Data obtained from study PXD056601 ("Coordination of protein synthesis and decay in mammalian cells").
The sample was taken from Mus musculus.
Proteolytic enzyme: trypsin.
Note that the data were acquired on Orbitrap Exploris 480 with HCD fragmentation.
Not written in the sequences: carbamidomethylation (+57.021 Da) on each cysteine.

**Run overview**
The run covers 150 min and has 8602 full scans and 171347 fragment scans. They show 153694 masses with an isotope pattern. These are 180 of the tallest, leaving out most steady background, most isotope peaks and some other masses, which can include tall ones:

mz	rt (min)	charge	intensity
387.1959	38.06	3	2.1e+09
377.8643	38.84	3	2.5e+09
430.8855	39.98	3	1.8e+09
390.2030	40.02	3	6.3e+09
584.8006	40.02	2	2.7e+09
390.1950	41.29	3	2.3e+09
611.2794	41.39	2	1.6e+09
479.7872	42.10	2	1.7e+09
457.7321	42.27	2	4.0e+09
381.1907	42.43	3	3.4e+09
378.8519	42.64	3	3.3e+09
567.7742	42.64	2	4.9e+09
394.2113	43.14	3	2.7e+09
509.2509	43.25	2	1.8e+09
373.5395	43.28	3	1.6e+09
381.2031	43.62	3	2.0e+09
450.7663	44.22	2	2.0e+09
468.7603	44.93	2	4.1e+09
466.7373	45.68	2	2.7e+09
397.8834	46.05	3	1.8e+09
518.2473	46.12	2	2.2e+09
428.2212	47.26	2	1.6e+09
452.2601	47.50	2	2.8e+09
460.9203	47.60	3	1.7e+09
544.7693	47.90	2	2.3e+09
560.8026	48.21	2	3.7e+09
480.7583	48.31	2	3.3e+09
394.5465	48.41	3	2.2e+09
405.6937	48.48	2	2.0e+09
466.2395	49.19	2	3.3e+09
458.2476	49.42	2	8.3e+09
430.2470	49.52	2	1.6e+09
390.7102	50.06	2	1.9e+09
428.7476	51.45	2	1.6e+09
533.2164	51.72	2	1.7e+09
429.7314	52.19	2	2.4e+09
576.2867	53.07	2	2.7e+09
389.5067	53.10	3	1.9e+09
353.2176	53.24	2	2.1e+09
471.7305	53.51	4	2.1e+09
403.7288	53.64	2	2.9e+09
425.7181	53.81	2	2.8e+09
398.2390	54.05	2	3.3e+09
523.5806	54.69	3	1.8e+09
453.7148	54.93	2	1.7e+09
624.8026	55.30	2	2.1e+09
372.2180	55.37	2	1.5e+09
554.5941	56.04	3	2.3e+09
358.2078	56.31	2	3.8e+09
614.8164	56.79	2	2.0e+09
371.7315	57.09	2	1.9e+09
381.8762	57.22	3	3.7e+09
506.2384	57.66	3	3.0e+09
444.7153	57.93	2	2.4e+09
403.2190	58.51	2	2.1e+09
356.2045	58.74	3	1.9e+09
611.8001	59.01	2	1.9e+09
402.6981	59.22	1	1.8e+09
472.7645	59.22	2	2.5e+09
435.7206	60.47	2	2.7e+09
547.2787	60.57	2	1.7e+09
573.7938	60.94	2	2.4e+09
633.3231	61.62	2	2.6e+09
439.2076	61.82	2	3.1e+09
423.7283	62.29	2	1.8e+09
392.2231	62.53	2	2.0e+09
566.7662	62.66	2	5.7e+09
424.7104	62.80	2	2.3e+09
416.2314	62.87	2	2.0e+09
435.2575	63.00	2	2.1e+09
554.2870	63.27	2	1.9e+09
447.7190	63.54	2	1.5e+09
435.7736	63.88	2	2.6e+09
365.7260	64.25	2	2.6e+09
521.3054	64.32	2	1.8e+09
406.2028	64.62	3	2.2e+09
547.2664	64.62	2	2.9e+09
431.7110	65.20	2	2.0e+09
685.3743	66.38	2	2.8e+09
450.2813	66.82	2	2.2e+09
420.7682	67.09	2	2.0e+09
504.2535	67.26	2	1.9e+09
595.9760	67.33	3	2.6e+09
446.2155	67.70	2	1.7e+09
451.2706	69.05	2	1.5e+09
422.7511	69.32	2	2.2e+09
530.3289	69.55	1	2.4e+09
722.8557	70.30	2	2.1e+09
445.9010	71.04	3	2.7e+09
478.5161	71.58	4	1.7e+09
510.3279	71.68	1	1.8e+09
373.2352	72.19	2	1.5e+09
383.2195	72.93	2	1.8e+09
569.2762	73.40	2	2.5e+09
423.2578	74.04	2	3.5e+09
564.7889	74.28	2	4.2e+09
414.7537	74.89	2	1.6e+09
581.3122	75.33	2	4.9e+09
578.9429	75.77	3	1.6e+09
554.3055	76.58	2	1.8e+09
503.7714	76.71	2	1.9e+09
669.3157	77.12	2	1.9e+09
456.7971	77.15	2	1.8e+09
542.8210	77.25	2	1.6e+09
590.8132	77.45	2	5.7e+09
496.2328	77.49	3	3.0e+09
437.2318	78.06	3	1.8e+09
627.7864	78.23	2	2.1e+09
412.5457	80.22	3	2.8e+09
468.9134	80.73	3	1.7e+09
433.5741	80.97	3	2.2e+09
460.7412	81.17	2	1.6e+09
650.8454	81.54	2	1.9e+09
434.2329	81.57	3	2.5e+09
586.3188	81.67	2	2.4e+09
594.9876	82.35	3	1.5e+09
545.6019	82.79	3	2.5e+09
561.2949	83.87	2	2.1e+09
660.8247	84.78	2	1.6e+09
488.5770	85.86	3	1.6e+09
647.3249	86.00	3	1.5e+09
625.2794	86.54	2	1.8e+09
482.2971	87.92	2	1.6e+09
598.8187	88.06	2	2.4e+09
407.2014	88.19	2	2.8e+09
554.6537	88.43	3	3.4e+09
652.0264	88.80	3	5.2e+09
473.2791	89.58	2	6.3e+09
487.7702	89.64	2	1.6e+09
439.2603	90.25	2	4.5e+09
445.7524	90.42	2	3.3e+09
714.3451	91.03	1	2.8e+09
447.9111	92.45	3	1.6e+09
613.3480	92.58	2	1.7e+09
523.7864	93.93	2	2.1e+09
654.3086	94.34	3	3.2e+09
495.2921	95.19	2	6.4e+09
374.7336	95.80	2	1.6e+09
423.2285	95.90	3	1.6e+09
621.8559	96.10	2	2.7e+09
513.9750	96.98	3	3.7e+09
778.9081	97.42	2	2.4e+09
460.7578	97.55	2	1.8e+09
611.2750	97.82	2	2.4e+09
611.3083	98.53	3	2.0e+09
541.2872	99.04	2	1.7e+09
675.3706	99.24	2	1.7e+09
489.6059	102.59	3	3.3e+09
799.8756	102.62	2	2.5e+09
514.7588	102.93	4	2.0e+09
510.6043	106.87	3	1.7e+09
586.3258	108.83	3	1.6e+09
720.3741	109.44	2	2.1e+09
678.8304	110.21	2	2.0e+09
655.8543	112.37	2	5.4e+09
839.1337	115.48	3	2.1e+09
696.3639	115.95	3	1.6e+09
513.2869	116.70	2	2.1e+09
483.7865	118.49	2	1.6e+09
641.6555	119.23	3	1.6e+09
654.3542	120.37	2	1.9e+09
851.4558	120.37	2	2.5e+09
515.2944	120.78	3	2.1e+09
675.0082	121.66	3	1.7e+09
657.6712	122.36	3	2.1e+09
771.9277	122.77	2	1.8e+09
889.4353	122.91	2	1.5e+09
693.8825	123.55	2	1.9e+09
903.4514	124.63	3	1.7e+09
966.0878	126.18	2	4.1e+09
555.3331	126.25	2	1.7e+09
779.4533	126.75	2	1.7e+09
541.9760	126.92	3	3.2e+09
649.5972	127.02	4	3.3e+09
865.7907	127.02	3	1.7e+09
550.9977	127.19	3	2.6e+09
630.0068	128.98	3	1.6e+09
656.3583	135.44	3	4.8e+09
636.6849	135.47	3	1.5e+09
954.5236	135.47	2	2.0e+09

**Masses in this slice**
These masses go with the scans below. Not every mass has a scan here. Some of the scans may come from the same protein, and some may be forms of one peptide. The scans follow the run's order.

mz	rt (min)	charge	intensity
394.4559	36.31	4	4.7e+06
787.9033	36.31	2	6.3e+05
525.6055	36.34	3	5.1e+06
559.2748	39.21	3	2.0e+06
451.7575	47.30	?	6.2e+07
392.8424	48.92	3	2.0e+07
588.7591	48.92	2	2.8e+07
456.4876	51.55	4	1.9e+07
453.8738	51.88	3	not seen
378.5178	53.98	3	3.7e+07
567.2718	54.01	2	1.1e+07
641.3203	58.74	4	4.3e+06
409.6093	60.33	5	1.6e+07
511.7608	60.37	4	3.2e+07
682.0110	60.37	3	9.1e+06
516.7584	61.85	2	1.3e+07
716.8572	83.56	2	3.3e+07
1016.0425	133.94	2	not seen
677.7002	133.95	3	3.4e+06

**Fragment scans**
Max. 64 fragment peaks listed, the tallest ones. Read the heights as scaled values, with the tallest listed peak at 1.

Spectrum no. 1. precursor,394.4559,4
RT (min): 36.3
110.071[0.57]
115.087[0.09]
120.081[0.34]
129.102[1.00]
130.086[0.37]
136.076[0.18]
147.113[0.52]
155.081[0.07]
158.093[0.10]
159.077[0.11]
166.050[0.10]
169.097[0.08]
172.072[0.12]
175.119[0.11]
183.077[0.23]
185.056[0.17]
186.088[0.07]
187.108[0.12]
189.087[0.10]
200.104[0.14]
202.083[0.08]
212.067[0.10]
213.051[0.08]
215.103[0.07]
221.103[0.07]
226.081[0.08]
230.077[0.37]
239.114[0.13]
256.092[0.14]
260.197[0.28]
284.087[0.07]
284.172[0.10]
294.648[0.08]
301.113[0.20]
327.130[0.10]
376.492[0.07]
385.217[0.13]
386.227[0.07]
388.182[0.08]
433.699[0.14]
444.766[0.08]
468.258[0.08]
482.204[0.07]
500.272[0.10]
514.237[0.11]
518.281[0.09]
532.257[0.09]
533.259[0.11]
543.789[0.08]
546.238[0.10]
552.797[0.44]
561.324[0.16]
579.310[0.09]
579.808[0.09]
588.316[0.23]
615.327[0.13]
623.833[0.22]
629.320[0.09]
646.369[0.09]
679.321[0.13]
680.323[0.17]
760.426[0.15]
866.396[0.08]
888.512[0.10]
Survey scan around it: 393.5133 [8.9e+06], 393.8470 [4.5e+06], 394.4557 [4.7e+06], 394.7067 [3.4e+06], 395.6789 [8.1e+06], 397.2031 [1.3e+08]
Ions assigned:
- y1, 147.11
- y2, 260.20
- y4, 518.28
- y5, 646.37
- y6, 760.43
- y7, 888.51
- y9^2, 552.80
- y10^2, 588.32
- y11^2, 623.83
- b2, 215.10
- y1-H2O, 129.10
- y1-NH3, 130.09
- y4-H2O, 500.27
- y9-H2O^2, 543.79
- y10-H2O^2, 579.31
- y10-NH3^2, 579.81
- y11-NH3^2, 615.33
- a2, 187.11
- internal DNA, 301.11
Candidate sequences:
1) VDNAASEKNKEELK | 0.99
From: Cleavage stimulation factor subunit 2 (Cstf2, Q8BIQ5) (or a close relative)

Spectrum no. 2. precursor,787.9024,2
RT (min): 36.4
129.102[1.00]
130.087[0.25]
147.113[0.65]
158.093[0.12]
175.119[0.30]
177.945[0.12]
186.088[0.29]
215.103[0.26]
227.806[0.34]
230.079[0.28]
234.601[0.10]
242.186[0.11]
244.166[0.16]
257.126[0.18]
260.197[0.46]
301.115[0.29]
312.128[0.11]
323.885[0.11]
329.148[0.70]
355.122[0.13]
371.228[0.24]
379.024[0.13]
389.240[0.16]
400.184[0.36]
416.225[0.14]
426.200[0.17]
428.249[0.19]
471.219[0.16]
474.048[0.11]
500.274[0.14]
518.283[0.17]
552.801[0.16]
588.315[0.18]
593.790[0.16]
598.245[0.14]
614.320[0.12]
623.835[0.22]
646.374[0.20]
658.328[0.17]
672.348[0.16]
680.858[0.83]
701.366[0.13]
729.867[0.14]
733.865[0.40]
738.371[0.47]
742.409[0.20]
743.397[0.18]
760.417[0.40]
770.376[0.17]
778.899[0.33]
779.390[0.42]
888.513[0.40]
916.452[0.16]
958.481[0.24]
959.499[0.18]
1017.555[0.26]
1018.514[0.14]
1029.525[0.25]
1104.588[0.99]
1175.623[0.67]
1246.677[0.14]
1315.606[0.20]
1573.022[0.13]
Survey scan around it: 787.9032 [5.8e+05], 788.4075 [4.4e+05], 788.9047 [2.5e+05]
Same neutral mass as scan 1, in a different charge state and at about the same time. Recurring here: that scan's y2, y4, y5, y6, y7, y9^2, y10^2 and y11^2.
Ions assigned:
- y1, 147.11
- y2, 260.20
- y3, 389.24
- y4, 518.28
- y5, 646.37
- y6, 760.42
- y7, 888.51
- y8, 1017.56
- y9, 1104.59
- y9^2, 552.80
- y10, 1175.62
- y10^2, 588.32
- y11, 1246.68
- y11^2, 623.84
- y12^2, 680.86
- y13^2, 738.37
- b2, 215.10
- b3, 329.15
- b4, 400.18
- b5, 471.22
- b11^2, 593.79
- b12, 1315.61
- y1-H2O, 129.10
- y1-NH3, 130.09
- y2-H2O, 242.19
- y3-H2O, 371.23
- y4-H2O, 500.27
- y6-H2O, 742.41
- y6-NH3, 743.40
- y12-NH3^2, 672.35
- y13-NH3^2, 729.87
- precursor-H2O^2, 778.90
- precursor-NH3^2, 779.39
- internal NA-CO, 158.09
- internal NA, 186.09
- internal DN, 230.08
- internal NAA, 257.13
- internal DNA, 301.12
Candidate sequences:
1) VDNAASEKNKEELK | 0.99
From: Cleavage stimulation factor subunit 2 (Cstf2, Q8BIQ5) (or a close relative)

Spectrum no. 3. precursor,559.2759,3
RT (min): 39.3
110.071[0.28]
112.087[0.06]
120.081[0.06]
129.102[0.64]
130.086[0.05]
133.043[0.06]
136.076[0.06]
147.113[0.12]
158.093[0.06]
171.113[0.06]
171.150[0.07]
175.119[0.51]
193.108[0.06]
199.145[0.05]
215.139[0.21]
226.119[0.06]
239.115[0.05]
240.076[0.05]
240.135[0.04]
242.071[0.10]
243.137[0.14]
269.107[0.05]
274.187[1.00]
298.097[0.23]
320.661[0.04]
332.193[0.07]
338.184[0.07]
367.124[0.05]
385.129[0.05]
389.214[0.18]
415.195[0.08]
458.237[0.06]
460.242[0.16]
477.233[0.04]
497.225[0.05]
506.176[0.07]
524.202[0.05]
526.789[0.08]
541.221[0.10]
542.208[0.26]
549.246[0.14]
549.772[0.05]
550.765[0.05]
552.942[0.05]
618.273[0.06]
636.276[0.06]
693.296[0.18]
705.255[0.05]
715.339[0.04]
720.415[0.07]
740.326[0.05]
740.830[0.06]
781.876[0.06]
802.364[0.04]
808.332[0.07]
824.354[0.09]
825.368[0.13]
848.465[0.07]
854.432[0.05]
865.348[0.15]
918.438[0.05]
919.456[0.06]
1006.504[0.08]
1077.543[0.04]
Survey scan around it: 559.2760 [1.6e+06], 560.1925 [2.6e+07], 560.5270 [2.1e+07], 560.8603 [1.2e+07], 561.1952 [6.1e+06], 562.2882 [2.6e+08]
Ions assigned:
- y1, 147.11
- y4, 460.24
- y9, 1006.50
- y10, 1077.54
- y15^2, 781.88
- b2, 171.11
- y1-H2O, 129.10
- y1-NH3, 130.09
- b4-H2O, 338.18
- b8-NH3, 740.33
Candidate sequences:
1) IGNAENASTTKEPSEK | 0.90
From: E3 ubiquitin-protein ligase RBBP6 (Rbbp6, P97868)

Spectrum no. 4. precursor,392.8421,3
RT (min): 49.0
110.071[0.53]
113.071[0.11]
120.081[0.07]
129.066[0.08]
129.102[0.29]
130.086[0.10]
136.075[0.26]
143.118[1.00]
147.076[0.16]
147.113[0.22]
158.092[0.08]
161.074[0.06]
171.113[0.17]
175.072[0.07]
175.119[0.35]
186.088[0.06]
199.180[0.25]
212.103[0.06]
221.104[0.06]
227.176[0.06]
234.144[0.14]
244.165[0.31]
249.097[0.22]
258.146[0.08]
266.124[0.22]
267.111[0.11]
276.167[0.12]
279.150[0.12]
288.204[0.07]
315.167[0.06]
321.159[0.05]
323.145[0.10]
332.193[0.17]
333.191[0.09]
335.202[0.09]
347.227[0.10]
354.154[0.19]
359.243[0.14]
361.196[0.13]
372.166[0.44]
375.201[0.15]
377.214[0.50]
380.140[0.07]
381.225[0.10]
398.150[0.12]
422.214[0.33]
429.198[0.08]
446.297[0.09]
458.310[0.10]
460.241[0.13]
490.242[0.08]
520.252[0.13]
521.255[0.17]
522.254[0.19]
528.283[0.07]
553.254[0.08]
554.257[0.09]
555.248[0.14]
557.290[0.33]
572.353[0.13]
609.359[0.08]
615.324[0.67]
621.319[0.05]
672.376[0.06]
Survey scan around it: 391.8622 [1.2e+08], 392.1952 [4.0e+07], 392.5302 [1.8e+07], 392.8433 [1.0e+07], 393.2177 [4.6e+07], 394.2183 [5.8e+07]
Ions assigned:
- y1, 175.12
- y2, 276.17
- y3, 377.21
- b2, 267.11
- b3, 398.15
- y1-NH3, 158.09
- y5-H2O^2, 258.15
- b2-H2O, 249.10
- b3-H2O, 380.14
- imm(H), 110.07
Candidate sequences:
1) EHMMDGVTTR | 0.99
From: Protein kinase C alpha type (Prkca, P20444)

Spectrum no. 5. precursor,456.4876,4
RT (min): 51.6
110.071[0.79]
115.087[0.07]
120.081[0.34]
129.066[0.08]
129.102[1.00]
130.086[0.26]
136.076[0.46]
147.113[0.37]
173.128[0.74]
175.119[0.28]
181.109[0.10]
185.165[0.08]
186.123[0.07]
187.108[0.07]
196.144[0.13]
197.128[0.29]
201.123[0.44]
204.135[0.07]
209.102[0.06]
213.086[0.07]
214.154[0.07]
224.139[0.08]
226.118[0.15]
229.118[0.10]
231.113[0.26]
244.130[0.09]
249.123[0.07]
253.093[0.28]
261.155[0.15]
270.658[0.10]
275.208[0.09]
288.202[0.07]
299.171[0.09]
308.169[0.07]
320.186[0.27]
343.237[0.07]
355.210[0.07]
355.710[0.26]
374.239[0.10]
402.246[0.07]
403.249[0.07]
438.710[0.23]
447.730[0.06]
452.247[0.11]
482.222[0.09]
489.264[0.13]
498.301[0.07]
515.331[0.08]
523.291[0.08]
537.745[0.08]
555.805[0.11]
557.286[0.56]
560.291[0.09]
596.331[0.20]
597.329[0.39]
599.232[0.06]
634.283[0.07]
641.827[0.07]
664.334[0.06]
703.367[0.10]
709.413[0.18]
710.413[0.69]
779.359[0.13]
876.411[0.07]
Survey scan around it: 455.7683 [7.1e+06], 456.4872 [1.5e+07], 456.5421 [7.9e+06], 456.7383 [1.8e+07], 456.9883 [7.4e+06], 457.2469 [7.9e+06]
Ions assigned:
- y1, 147.11
- y2, 261.16
- y3, 374.24
- y4, 489.26
- y6, 703.37
- y11^2, 641.83
- y1-H2O, 129.10
- y1-NH3, 130.09
- y2-NH3, 244.13
- b2-H2O, 224.14
- b4-H2O, 452.25
- b5-H2O, 523.29
- a2, 214.15
- imm(H), 110.07
Candidate sequences:
1) QLVEAHEQGKDVDLNK | 0.90
From: Elongator complex protein 3 (Elp3, Q9CZX0)

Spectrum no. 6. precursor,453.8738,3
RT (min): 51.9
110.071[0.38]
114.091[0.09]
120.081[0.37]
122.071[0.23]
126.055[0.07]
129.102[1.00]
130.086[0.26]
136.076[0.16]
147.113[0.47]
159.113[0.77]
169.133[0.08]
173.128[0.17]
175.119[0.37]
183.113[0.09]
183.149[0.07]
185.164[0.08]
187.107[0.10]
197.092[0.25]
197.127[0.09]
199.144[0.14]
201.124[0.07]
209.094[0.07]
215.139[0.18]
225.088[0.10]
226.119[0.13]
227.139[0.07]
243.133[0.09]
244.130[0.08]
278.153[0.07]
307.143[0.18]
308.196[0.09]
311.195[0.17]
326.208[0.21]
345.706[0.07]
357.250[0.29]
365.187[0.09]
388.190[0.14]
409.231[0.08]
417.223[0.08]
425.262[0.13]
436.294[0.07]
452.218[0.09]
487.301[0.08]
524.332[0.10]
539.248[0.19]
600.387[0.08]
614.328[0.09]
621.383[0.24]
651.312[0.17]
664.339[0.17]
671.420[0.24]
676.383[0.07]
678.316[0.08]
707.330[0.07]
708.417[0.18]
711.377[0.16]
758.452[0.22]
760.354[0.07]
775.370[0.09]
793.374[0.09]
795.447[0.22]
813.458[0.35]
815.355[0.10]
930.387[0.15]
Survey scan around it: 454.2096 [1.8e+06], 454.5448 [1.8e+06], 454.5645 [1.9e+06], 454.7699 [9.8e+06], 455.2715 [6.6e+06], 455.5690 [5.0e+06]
Ions assigned:
- y1, 147.11
- y2, 278.15
- y3, 365.19
- y4, 452.22
- y5, 539.25
- y7, 815.36
- y8, 930.39
- b2, 187.11
- y1-H2O, 129.10
- y1-NH3, 130.09
- a2, 159.11
- imm(F), 120.08
Candidate sequences:
1) SVDKDFESSSMK | 0.99
From: E3 ubiquitin-protein ligase RBBP6 (Rbbp6, P97868)
Likely co-fragmented peptide: LSSPVLHR/2 at m/z 454.77, with y1 175.12, b2 201.12, y3 425.26, y4 524.33, y5 621.38, y6 708.42, y7 795.45

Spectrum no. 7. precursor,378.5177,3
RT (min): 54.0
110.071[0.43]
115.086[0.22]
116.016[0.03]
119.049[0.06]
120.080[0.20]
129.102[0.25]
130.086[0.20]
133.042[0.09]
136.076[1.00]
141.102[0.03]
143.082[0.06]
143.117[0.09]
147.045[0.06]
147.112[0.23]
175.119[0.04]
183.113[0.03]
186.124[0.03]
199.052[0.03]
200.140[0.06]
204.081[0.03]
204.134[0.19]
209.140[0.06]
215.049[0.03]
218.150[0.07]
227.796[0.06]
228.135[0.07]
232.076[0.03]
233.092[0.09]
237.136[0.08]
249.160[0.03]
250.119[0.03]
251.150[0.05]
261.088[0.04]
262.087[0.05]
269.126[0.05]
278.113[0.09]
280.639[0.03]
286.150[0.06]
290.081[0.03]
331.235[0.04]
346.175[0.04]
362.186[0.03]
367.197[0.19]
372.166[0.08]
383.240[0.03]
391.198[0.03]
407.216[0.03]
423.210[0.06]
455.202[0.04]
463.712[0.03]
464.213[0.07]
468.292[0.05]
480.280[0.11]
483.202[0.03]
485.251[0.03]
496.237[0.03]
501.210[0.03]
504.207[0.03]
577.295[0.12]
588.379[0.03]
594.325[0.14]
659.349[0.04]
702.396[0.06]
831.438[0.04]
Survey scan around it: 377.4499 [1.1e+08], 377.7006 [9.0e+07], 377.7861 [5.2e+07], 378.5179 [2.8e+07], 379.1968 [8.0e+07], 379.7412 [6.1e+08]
Ions assigned:
- y1, 147.11
- y2, 218.15
- y3, 331.24
- y4, 468.29
- y6, 702.40
- y7, 831.44
- y8^2, 496.24
- b2, 143.08
- y1-H2O, 129.10
- y1-NH3, 130.09
- y2-H2O, 200.14
- y7-H2O^2, 407.22
- a2, 115.09
- internal SFH, 372.17
- internal SFHL, 485.25
- internal ESFH, 501.21
- imm(H), 110.07
- imm(F), 120.08
- imm(C(cam)), 133.04
Candidate sequences:
1) AACESFHLAK | 0.99
From: Elongator complex protein 3 (Elp3, Q9CZX0)

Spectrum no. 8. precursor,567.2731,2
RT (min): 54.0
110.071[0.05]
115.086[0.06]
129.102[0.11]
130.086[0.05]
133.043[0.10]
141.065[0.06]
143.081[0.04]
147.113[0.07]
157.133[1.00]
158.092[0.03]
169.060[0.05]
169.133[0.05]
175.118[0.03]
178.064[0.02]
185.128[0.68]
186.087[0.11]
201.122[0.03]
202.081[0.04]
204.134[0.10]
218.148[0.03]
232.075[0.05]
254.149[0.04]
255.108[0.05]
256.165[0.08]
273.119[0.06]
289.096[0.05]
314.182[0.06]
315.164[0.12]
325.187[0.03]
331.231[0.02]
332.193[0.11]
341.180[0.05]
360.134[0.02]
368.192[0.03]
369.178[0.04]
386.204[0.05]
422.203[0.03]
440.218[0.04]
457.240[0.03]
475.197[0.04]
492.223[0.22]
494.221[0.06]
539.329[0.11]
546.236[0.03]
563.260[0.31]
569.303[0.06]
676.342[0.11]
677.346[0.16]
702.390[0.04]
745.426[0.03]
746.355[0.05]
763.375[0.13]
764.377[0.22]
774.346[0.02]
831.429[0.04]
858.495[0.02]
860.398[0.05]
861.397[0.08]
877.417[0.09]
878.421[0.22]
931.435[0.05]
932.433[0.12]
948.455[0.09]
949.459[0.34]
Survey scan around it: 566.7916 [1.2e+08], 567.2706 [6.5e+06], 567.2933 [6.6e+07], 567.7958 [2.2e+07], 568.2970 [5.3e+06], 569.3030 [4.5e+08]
Same neutral mass as scan 7, in a different charge state and at about the same time. Shared peaks include scan 7's b2, y1, y2, y3, y6 and y7.
Ions assigned:
- y1, 147.11
- y2, 218.15
- y3, 331.23
- y6, 702.39
- y7, 831.43
- b2, 143.08
- b9^2, 494.22
- y1-H2O, 129.10
- y1-NH3, 130.09
- y2-NH3, 201.12
- a2, 115.09
- imm(H), 110.07
- imm(C(cam)), 133.04
Candidate sequences:
1) AACESFHLAK | 0.90
From: Elongator complex protein 3 (Elp3, Q9CZX0)

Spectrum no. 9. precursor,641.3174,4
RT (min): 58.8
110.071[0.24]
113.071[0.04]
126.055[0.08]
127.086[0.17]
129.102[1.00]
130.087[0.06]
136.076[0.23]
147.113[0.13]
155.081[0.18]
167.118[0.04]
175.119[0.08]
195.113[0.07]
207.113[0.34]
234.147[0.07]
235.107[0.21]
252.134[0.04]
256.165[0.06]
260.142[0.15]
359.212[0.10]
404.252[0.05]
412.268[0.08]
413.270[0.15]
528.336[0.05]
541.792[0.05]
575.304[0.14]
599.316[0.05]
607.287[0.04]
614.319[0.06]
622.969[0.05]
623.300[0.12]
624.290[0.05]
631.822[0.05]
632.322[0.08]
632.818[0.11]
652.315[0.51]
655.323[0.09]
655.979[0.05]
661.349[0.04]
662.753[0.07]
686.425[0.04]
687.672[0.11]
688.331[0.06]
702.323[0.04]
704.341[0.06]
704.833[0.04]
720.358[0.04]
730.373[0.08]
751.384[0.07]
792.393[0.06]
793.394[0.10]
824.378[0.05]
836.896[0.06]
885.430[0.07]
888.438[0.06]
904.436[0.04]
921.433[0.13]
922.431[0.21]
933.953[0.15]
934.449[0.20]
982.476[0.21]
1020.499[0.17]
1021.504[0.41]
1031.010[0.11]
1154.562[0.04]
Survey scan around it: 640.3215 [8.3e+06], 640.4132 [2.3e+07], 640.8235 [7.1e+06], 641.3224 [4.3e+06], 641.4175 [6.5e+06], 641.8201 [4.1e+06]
Ions assigned:
- y1, 175.12
- y6, 652.32
- y7, 751.38
- y8, 888.44
- y13^2, 704.34
- y15^2, 836.90
- y16^2, 885.43
- y17^2, 933.95
- y17^3, 622.97
- y18^2, 982.48
- y18^3, 655.32
- y19^2, 1031.01
- y19^3, 687.67
- b2, 235.11
- b6, 599.32
- a2, 207.11
- internal GPP, 252.13
- imm(H), 110.07
- imm(Y), 136.08
- y17^2 iso1, 934.45
Candidate sequences:
1) AYLGPPPPPHQGPPMHHVPGHEGR | 0.90
From: Cleavage stimulation factor subunit 2 (Cstf2, Q8BIQ5)
Likely co-fragmented peptide: MKVEMEQGLSK/2 at m/z 640.32, with y1 147.11, y2 234.15, b2 260.14, b3 359.21, y4 404.25, y6 661.35, y7 792.39, y8 921.43, y9 1020.50

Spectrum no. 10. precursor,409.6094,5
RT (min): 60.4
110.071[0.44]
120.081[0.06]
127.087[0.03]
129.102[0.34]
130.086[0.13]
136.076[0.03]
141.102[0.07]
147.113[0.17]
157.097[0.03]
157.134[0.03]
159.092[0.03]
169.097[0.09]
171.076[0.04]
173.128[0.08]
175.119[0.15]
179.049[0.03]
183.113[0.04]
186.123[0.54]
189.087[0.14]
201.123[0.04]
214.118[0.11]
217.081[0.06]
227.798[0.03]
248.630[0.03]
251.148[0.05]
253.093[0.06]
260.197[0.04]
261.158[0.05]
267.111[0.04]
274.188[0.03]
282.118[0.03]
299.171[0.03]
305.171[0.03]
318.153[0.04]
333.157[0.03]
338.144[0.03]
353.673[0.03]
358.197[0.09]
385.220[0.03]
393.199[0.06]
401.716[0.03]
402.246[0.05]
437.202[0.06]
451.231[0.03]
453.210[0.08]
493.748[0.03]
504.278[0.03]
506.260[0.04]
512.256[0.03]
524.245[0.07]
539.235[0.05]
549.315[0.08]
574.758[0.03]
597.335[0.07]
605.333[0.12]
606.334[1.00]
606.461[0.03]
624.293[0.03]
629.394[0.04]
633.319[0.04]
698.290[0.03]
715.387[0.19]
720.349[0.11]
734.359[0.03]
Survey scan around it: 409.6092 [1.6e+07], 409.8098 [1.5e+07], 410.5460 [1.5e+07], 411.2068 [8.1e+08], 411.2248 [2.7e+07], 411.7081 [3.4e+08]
Ions assigned:
- y1, 147.11
- y2, 260.20
- y5, 597.34
- y5^2, 299.17
- b2, 201.12
- b4, 453.21
- b5, 524.25
- y1-H2O, 129.10
- y1-NH3, 130.09
- b2-H2O, 183.11
- a2, 173.13
- internal SGH, 282.12
- internal HEA, 338.14
- internal IHEA, 451.23
- imm(H), 110.07
Candidate sequences:
1) SLHDALSGHTSNNIHEAIK | 0.90
From: Elongator complex protein 3 (Elp3, Q9CZX0)

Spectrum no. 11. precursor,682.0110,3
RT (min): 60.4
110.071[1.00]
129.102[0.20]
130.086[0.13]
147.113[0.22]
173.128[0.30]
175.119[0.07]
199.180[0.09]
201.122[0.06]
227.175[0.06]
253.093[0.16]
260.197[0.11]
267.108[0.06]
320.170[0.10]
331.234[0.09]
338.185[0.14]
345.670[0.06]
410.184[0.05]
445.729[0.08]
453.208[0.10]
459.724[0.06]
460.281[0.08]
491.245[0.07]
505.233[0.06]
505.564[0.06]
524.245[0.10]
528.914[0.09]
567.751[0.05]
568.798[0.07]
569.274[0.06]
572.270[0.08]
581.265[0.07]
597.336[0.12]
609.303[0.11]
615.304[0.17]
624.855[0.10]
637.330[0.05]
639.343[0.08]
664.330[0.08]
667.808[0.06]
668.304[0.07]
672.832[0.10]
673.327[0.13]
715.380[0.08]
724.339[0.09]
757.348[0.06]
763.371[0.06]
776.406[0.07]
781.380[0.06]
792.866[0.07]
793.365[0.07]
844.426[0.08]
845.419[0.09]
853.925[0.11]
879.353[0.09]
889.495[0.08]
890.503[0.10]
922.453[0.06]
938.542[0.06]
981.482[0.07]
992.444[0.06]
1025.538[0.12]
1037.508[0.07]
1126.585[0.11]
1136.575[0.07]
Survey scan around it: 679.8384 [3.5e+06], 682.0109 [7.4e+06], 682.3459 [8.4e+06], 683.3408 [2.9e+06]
The same neutral mass as scan 10, at another charge and at about the same time. Shared peaks include scan 10's b2, b4, b5, y1, y2 and y5.
Ions assigned:
- y1, 147.11
- y2, 260.20
- y3, 331.23
- y4, 460.28
- y5, 597.34
- y9, 1025.54
- y10, 1126.59
- y16^2, 853.93
- y17^2, 922.45
- y17^3, 615.30
- b2, 201.12
- b3, 338.19
- b4, 453.21
- b5, 524.25
- b6, 637.33
- b8, 781.38
- b9^2, 459.72
- b13^2, 667.81
- y1-H2O, 129.10
- y1-NH3, 130.09
- y16-NH3^2, 845.42
- b3-H2O, 320.17
- b8-H2O, 763.37
- a2, 173.13
- internal HD, 253.09
- internal HE, 267.11
- imm(H), 110.07
- b13^2 iso1, 668.30
Candidate sequences:
1) SLHDALSGHTSNNIHEAIK | 0.99
From: Elongator complex protein 3 (Elp3, Q9CZX0)

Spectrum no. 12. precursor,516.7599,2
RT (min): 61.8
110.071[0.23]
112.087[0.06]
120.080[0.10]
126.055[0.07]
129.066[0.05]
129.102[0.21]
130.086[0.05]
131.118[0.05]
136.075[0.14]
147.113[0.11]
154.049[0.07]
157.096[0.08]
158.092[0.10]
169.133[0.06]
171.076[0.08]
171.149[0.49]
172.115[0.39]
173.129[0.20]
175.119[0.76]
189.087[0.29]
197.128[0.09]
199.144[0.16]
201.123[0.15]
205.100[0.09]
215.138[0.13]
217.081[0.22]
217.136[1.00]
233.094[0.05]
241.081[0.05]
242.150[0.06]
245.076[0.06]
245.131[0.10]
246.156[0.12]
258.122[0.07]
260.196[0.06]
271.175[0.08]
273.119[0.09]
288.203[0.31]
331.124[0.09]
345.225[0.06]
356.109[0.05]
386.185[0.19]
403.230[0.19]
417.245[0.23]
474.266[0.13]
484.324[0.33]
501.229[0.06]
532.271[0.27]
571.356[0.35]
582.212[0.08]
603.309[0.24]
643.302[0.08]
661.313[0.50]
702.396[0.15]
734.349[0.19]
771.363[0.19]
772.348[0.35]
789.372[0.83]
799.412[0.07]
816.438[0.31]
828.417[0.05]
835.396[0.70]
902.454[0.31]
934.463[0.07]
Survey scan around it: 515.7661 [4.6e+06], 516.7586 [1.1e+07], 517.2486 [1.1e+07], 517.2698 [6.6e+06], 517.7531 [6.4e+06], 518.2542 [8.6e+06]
Ions assigned:
- y1, 175.12
- y2, 288.20
- y4, 484.32
- y5, 571.36
- y6, 702.40
- y7, 816.44
- b2, 217.08
- b3, 331.12
- y1-NH3, 158.09
- y2-NH3, 271.18
- y7-NH3, 799.41
- a2, 189.09
- imm(R-NH3), 112.09
Candidate sequences:
1) SENMSPVLR | 0.99
From: FAS-associated death domain protein (Fadd, Q61160)
Likely co-fragmented peptide: VVTMEVEAR/2 at m/z 517.27, with b2 199.14, y2 246.16, y4 474.27, y5 603.31, y6 734.35, y7 835.40, y8 934.46

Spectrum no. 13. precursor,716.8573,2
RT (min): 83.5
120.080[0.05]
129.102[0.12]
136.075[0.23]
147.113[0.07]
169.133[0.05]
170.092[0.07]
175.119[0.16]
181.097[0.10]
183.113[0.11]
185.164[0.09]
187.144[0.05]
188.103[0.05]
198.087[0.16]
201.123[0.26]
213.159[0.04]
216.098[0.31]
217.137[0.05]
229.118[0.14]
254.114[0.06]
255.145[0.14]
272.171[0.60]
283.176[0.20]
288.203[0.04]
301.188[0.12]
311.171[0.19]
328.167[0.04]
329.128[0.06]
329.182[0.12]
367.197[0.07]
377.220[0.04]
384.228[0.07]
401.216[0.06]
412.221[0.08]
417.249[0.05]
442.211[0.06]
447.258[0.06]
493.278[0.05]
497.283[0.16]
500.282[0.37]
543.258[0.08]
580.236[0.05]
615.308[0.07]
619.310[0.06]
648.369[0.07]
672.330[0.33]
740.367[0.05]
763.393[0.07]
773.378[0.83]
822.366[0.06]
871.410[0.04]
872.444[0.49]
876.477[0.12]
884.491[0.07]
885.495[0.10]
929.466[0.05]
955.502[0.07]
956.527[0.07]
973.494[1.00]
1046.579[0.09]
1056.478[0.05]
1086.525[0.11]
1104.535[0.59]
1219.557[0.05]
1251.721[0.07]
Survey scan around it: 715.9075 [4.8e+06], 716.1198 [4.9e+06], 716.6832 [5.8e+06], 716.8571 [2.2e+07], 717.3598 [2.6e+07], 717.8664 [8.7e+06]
Ions assigned:
- y1, 175.12
- y2, 272.17
- y3, 401.22
- y4, 500.28
- y5, 615.31
- y6, 672.33
- y7, 773.38
- y8, 872.44
- y9, 973.49
- y10, 1104.54
- b3, 216.10
- b4, 329.18
- y2-NH3, 255.15
- y10-H2O, 1086.53
- b3-H2O, 198.09
- b4-H2O, 311.17
- b5-H2O, 442.21
- b6-H2O, 543.26
- a3, 188.10
- a4, 301.19
- internal TV-H2O, 183.11
- internal TV, 201.12
- internal VE, 229.12
Candidate sequences:
1) GGTLMTVTGDVEPR | 0.99
From: Cleavage stimulation factor subunit 2 (Cstf2, Q8BIQ5)

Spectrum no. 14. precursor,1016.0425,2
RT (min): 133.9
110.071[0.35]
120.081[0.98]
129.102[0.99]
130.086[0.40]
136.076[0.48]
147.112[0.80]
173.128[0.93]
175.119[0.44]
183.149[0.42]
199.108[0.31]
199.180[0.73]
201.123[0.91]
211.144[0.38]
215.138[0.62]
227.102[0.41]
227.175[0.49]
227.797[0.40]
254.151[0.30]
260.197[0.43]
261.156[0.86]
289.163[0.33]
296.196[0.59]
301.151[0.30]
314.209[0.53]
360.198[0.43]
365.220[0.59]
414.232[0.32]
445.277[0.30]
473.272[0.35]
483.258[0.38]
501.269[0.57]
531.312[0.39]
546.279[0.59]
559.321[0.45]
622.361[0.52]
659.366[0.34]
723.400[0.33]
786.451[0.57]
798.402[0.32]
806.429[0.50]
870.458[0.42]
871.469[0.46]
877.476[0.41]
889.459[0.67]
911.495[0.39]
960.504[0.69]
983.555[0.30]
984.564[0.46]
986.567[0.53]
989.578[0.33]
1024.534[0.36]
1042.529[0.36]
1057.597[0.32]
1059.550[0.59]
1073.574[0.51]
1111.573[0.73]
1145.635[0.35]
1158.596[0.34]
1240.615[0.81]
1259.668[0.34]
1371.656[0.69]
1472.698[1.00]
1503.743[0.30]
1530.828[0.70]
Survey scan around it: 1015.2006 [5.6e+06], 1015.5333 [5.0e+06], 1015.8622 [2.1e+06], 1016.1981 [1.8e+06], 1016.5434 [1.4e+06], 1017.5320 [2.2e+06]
Ions assigned:
- y1, 147.11
- y2, 260.20
- y5, 531.31
- y9, 989.58
- y14, 1530.83
- b3, 301.15
- b4, 414.23
- b5, 501.27
- b8, 798.40
- b9, 911.50
- b10, 1042.53
- y1-H2O, 129.10
- y1-NH3, 130.09
- b5-H2O, 483.26
- a5, 473.27
Candidate sequences:
1) KGDLSPAELMMLTIGDVIK | 0.99
From: Elongator complex protein 3 (Elp3, Q9CZX0)

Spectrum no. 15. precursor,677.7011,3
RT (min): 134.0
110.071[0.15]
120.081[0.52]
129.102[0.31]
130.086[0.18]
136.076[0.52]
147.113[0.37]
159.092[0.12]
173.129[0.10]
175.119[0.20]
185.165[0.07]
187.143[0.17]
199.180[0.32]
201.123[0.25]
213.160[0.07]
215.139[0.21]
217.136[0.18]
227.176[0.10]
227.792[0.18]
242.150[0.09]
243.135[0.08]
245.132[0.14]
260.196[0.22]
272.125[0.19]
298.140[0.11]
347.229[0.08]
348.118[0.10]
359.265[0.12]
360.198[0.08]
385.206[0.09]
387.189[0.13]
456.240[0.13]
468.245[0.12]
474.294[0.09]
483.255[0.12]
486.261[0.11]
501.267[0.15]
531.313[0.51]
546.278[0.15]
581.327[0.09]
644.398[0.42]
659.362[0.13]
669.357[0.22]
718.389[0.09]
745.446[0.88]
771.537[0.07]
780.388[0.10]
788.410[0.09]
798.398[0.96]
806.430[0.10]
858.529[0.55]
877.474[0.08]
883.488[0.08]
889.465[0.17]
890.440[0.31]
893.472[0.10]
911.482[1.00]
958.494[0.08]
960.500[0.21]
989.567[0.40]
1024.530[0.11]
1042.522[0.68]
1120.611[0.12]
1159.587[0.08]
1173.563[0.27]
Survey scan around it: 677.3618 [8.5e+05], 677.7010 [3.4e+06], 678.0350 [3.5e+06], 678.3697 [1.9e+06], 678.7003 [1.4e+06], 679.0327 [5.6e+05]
The same neutral mass as scan 14, in a different charge state and at about the same time. The peaks in common include that scan's b5, b8, b9, b10, y1, y2, y5 and y9.
Ions assigned:
- y1, 147.11
- y2, 260.20
- y3, 359.27
- y4, 474.29
- y5, 531.31
- y6, 644.40
- y7, 745.45
- y8, 858.53
- y9, 989.57
- y10, 1120.61
- b5, 501.27
- b7, 669.36
- b8, 798.40
- b9, 911.48
- b9^2, 456.24
- b10, 1042.52
- b11, 1173.56
- y1-H2O, 129.10
- y1-NH3, 130.09
- b5-H2O, 483.26
- b8-H2O, 780.39
- b9-H2O, 893.47
- a9, 883.49
- internal LS-CO, 173.13
- internal VI-CO, 185.17
- internal LT-CO, 187.14
- internal LS, 201.12
- internal VI, 213.16
- internal LT, 215.14
- internal LM-CO, 217.14
- internal EL, 243.14
- internal LM, 245.13
- internal GDV, 272.13
- internal PAE, 298.14
- internal IGDV, 385.21
- internal TIGD, 387.19
Candidate sequences:
1) KGDLSPAELMMLTIGDVIK | 0.99
From: Elongator complex protein 3 (Elp3, Q9CZX0)

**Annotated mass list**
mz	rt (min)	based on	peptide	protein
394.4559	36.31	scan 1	VDNAASEKNKEELK	Cstf2 (or a close relative)
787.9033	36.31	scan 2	VDNAASEKNKEELK	Cstf2 (or a close relative)
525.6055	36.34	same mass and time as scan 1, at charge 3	VDNAASEKNKEELK	Cstf2 (or a close relative)
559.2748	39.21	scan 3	IGNAENASTTKEPSEK	Rbbp6
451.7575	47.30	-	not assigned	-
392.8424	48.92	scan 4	EHMMDGVTTR	Prkca
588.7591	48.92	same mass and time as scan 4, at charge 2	EHMMDGVTTR	Prkca
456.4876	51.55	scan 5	QLVEAHEQGKDVDLNK	Elp3
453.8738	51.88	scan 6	SVDKDFESSSMK	Rbbp6
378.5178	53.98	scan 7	AACESFHLAK	Elp3
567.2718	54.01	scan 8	AACESFHLAK	Elp3
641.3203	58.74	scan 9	AYLGPPPPPHQGPPMHHVPGHEGR	Cstf2
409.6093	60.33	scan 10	SLHDALSGHTSNNIHEAIK	Elp3
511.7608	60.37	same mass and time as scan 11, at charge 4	SLHDALSGHTSNNIHEAIK	Elp3
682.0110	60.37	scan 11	SLHDALSGHTSNNIHEAIK	Elp3
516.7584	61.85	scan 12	SENMSPVLR	Fadd
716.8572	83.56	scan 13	GGTLMTVTGDVEPR	Cstf2
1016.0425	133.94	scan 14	KGDLSPAELMMLTIGDVIK	Elp3
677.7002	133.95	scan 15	KGDLSPAELMMLTIGDVIK	Elp3

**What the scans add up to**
- Scans 1, 2, 9 and 13: 3 peptides of Cleavage stimulation factor subunit 2 (Cstf2, Q8BIQ5). These scans cover residues 89-102 and 331-368 of its 580 residues. 1 of the peptides could also come from a close relative.
- Scans 3 and 6: 2 peptides of E3 ubiquitin-protein ligase RBBP6 (Rbbp6, P97868). These scans cover residues 1155-1166 and 1220-1235 of its 1790 residues.
- Scans 5, 7, 8, 10, 11, 14 and 15: 4 peptides of Elongator complex protein 3 (Elp3, Q9CZX0). These scans cover residues 6-40, 188-206 and 266-275 of its 547 residues.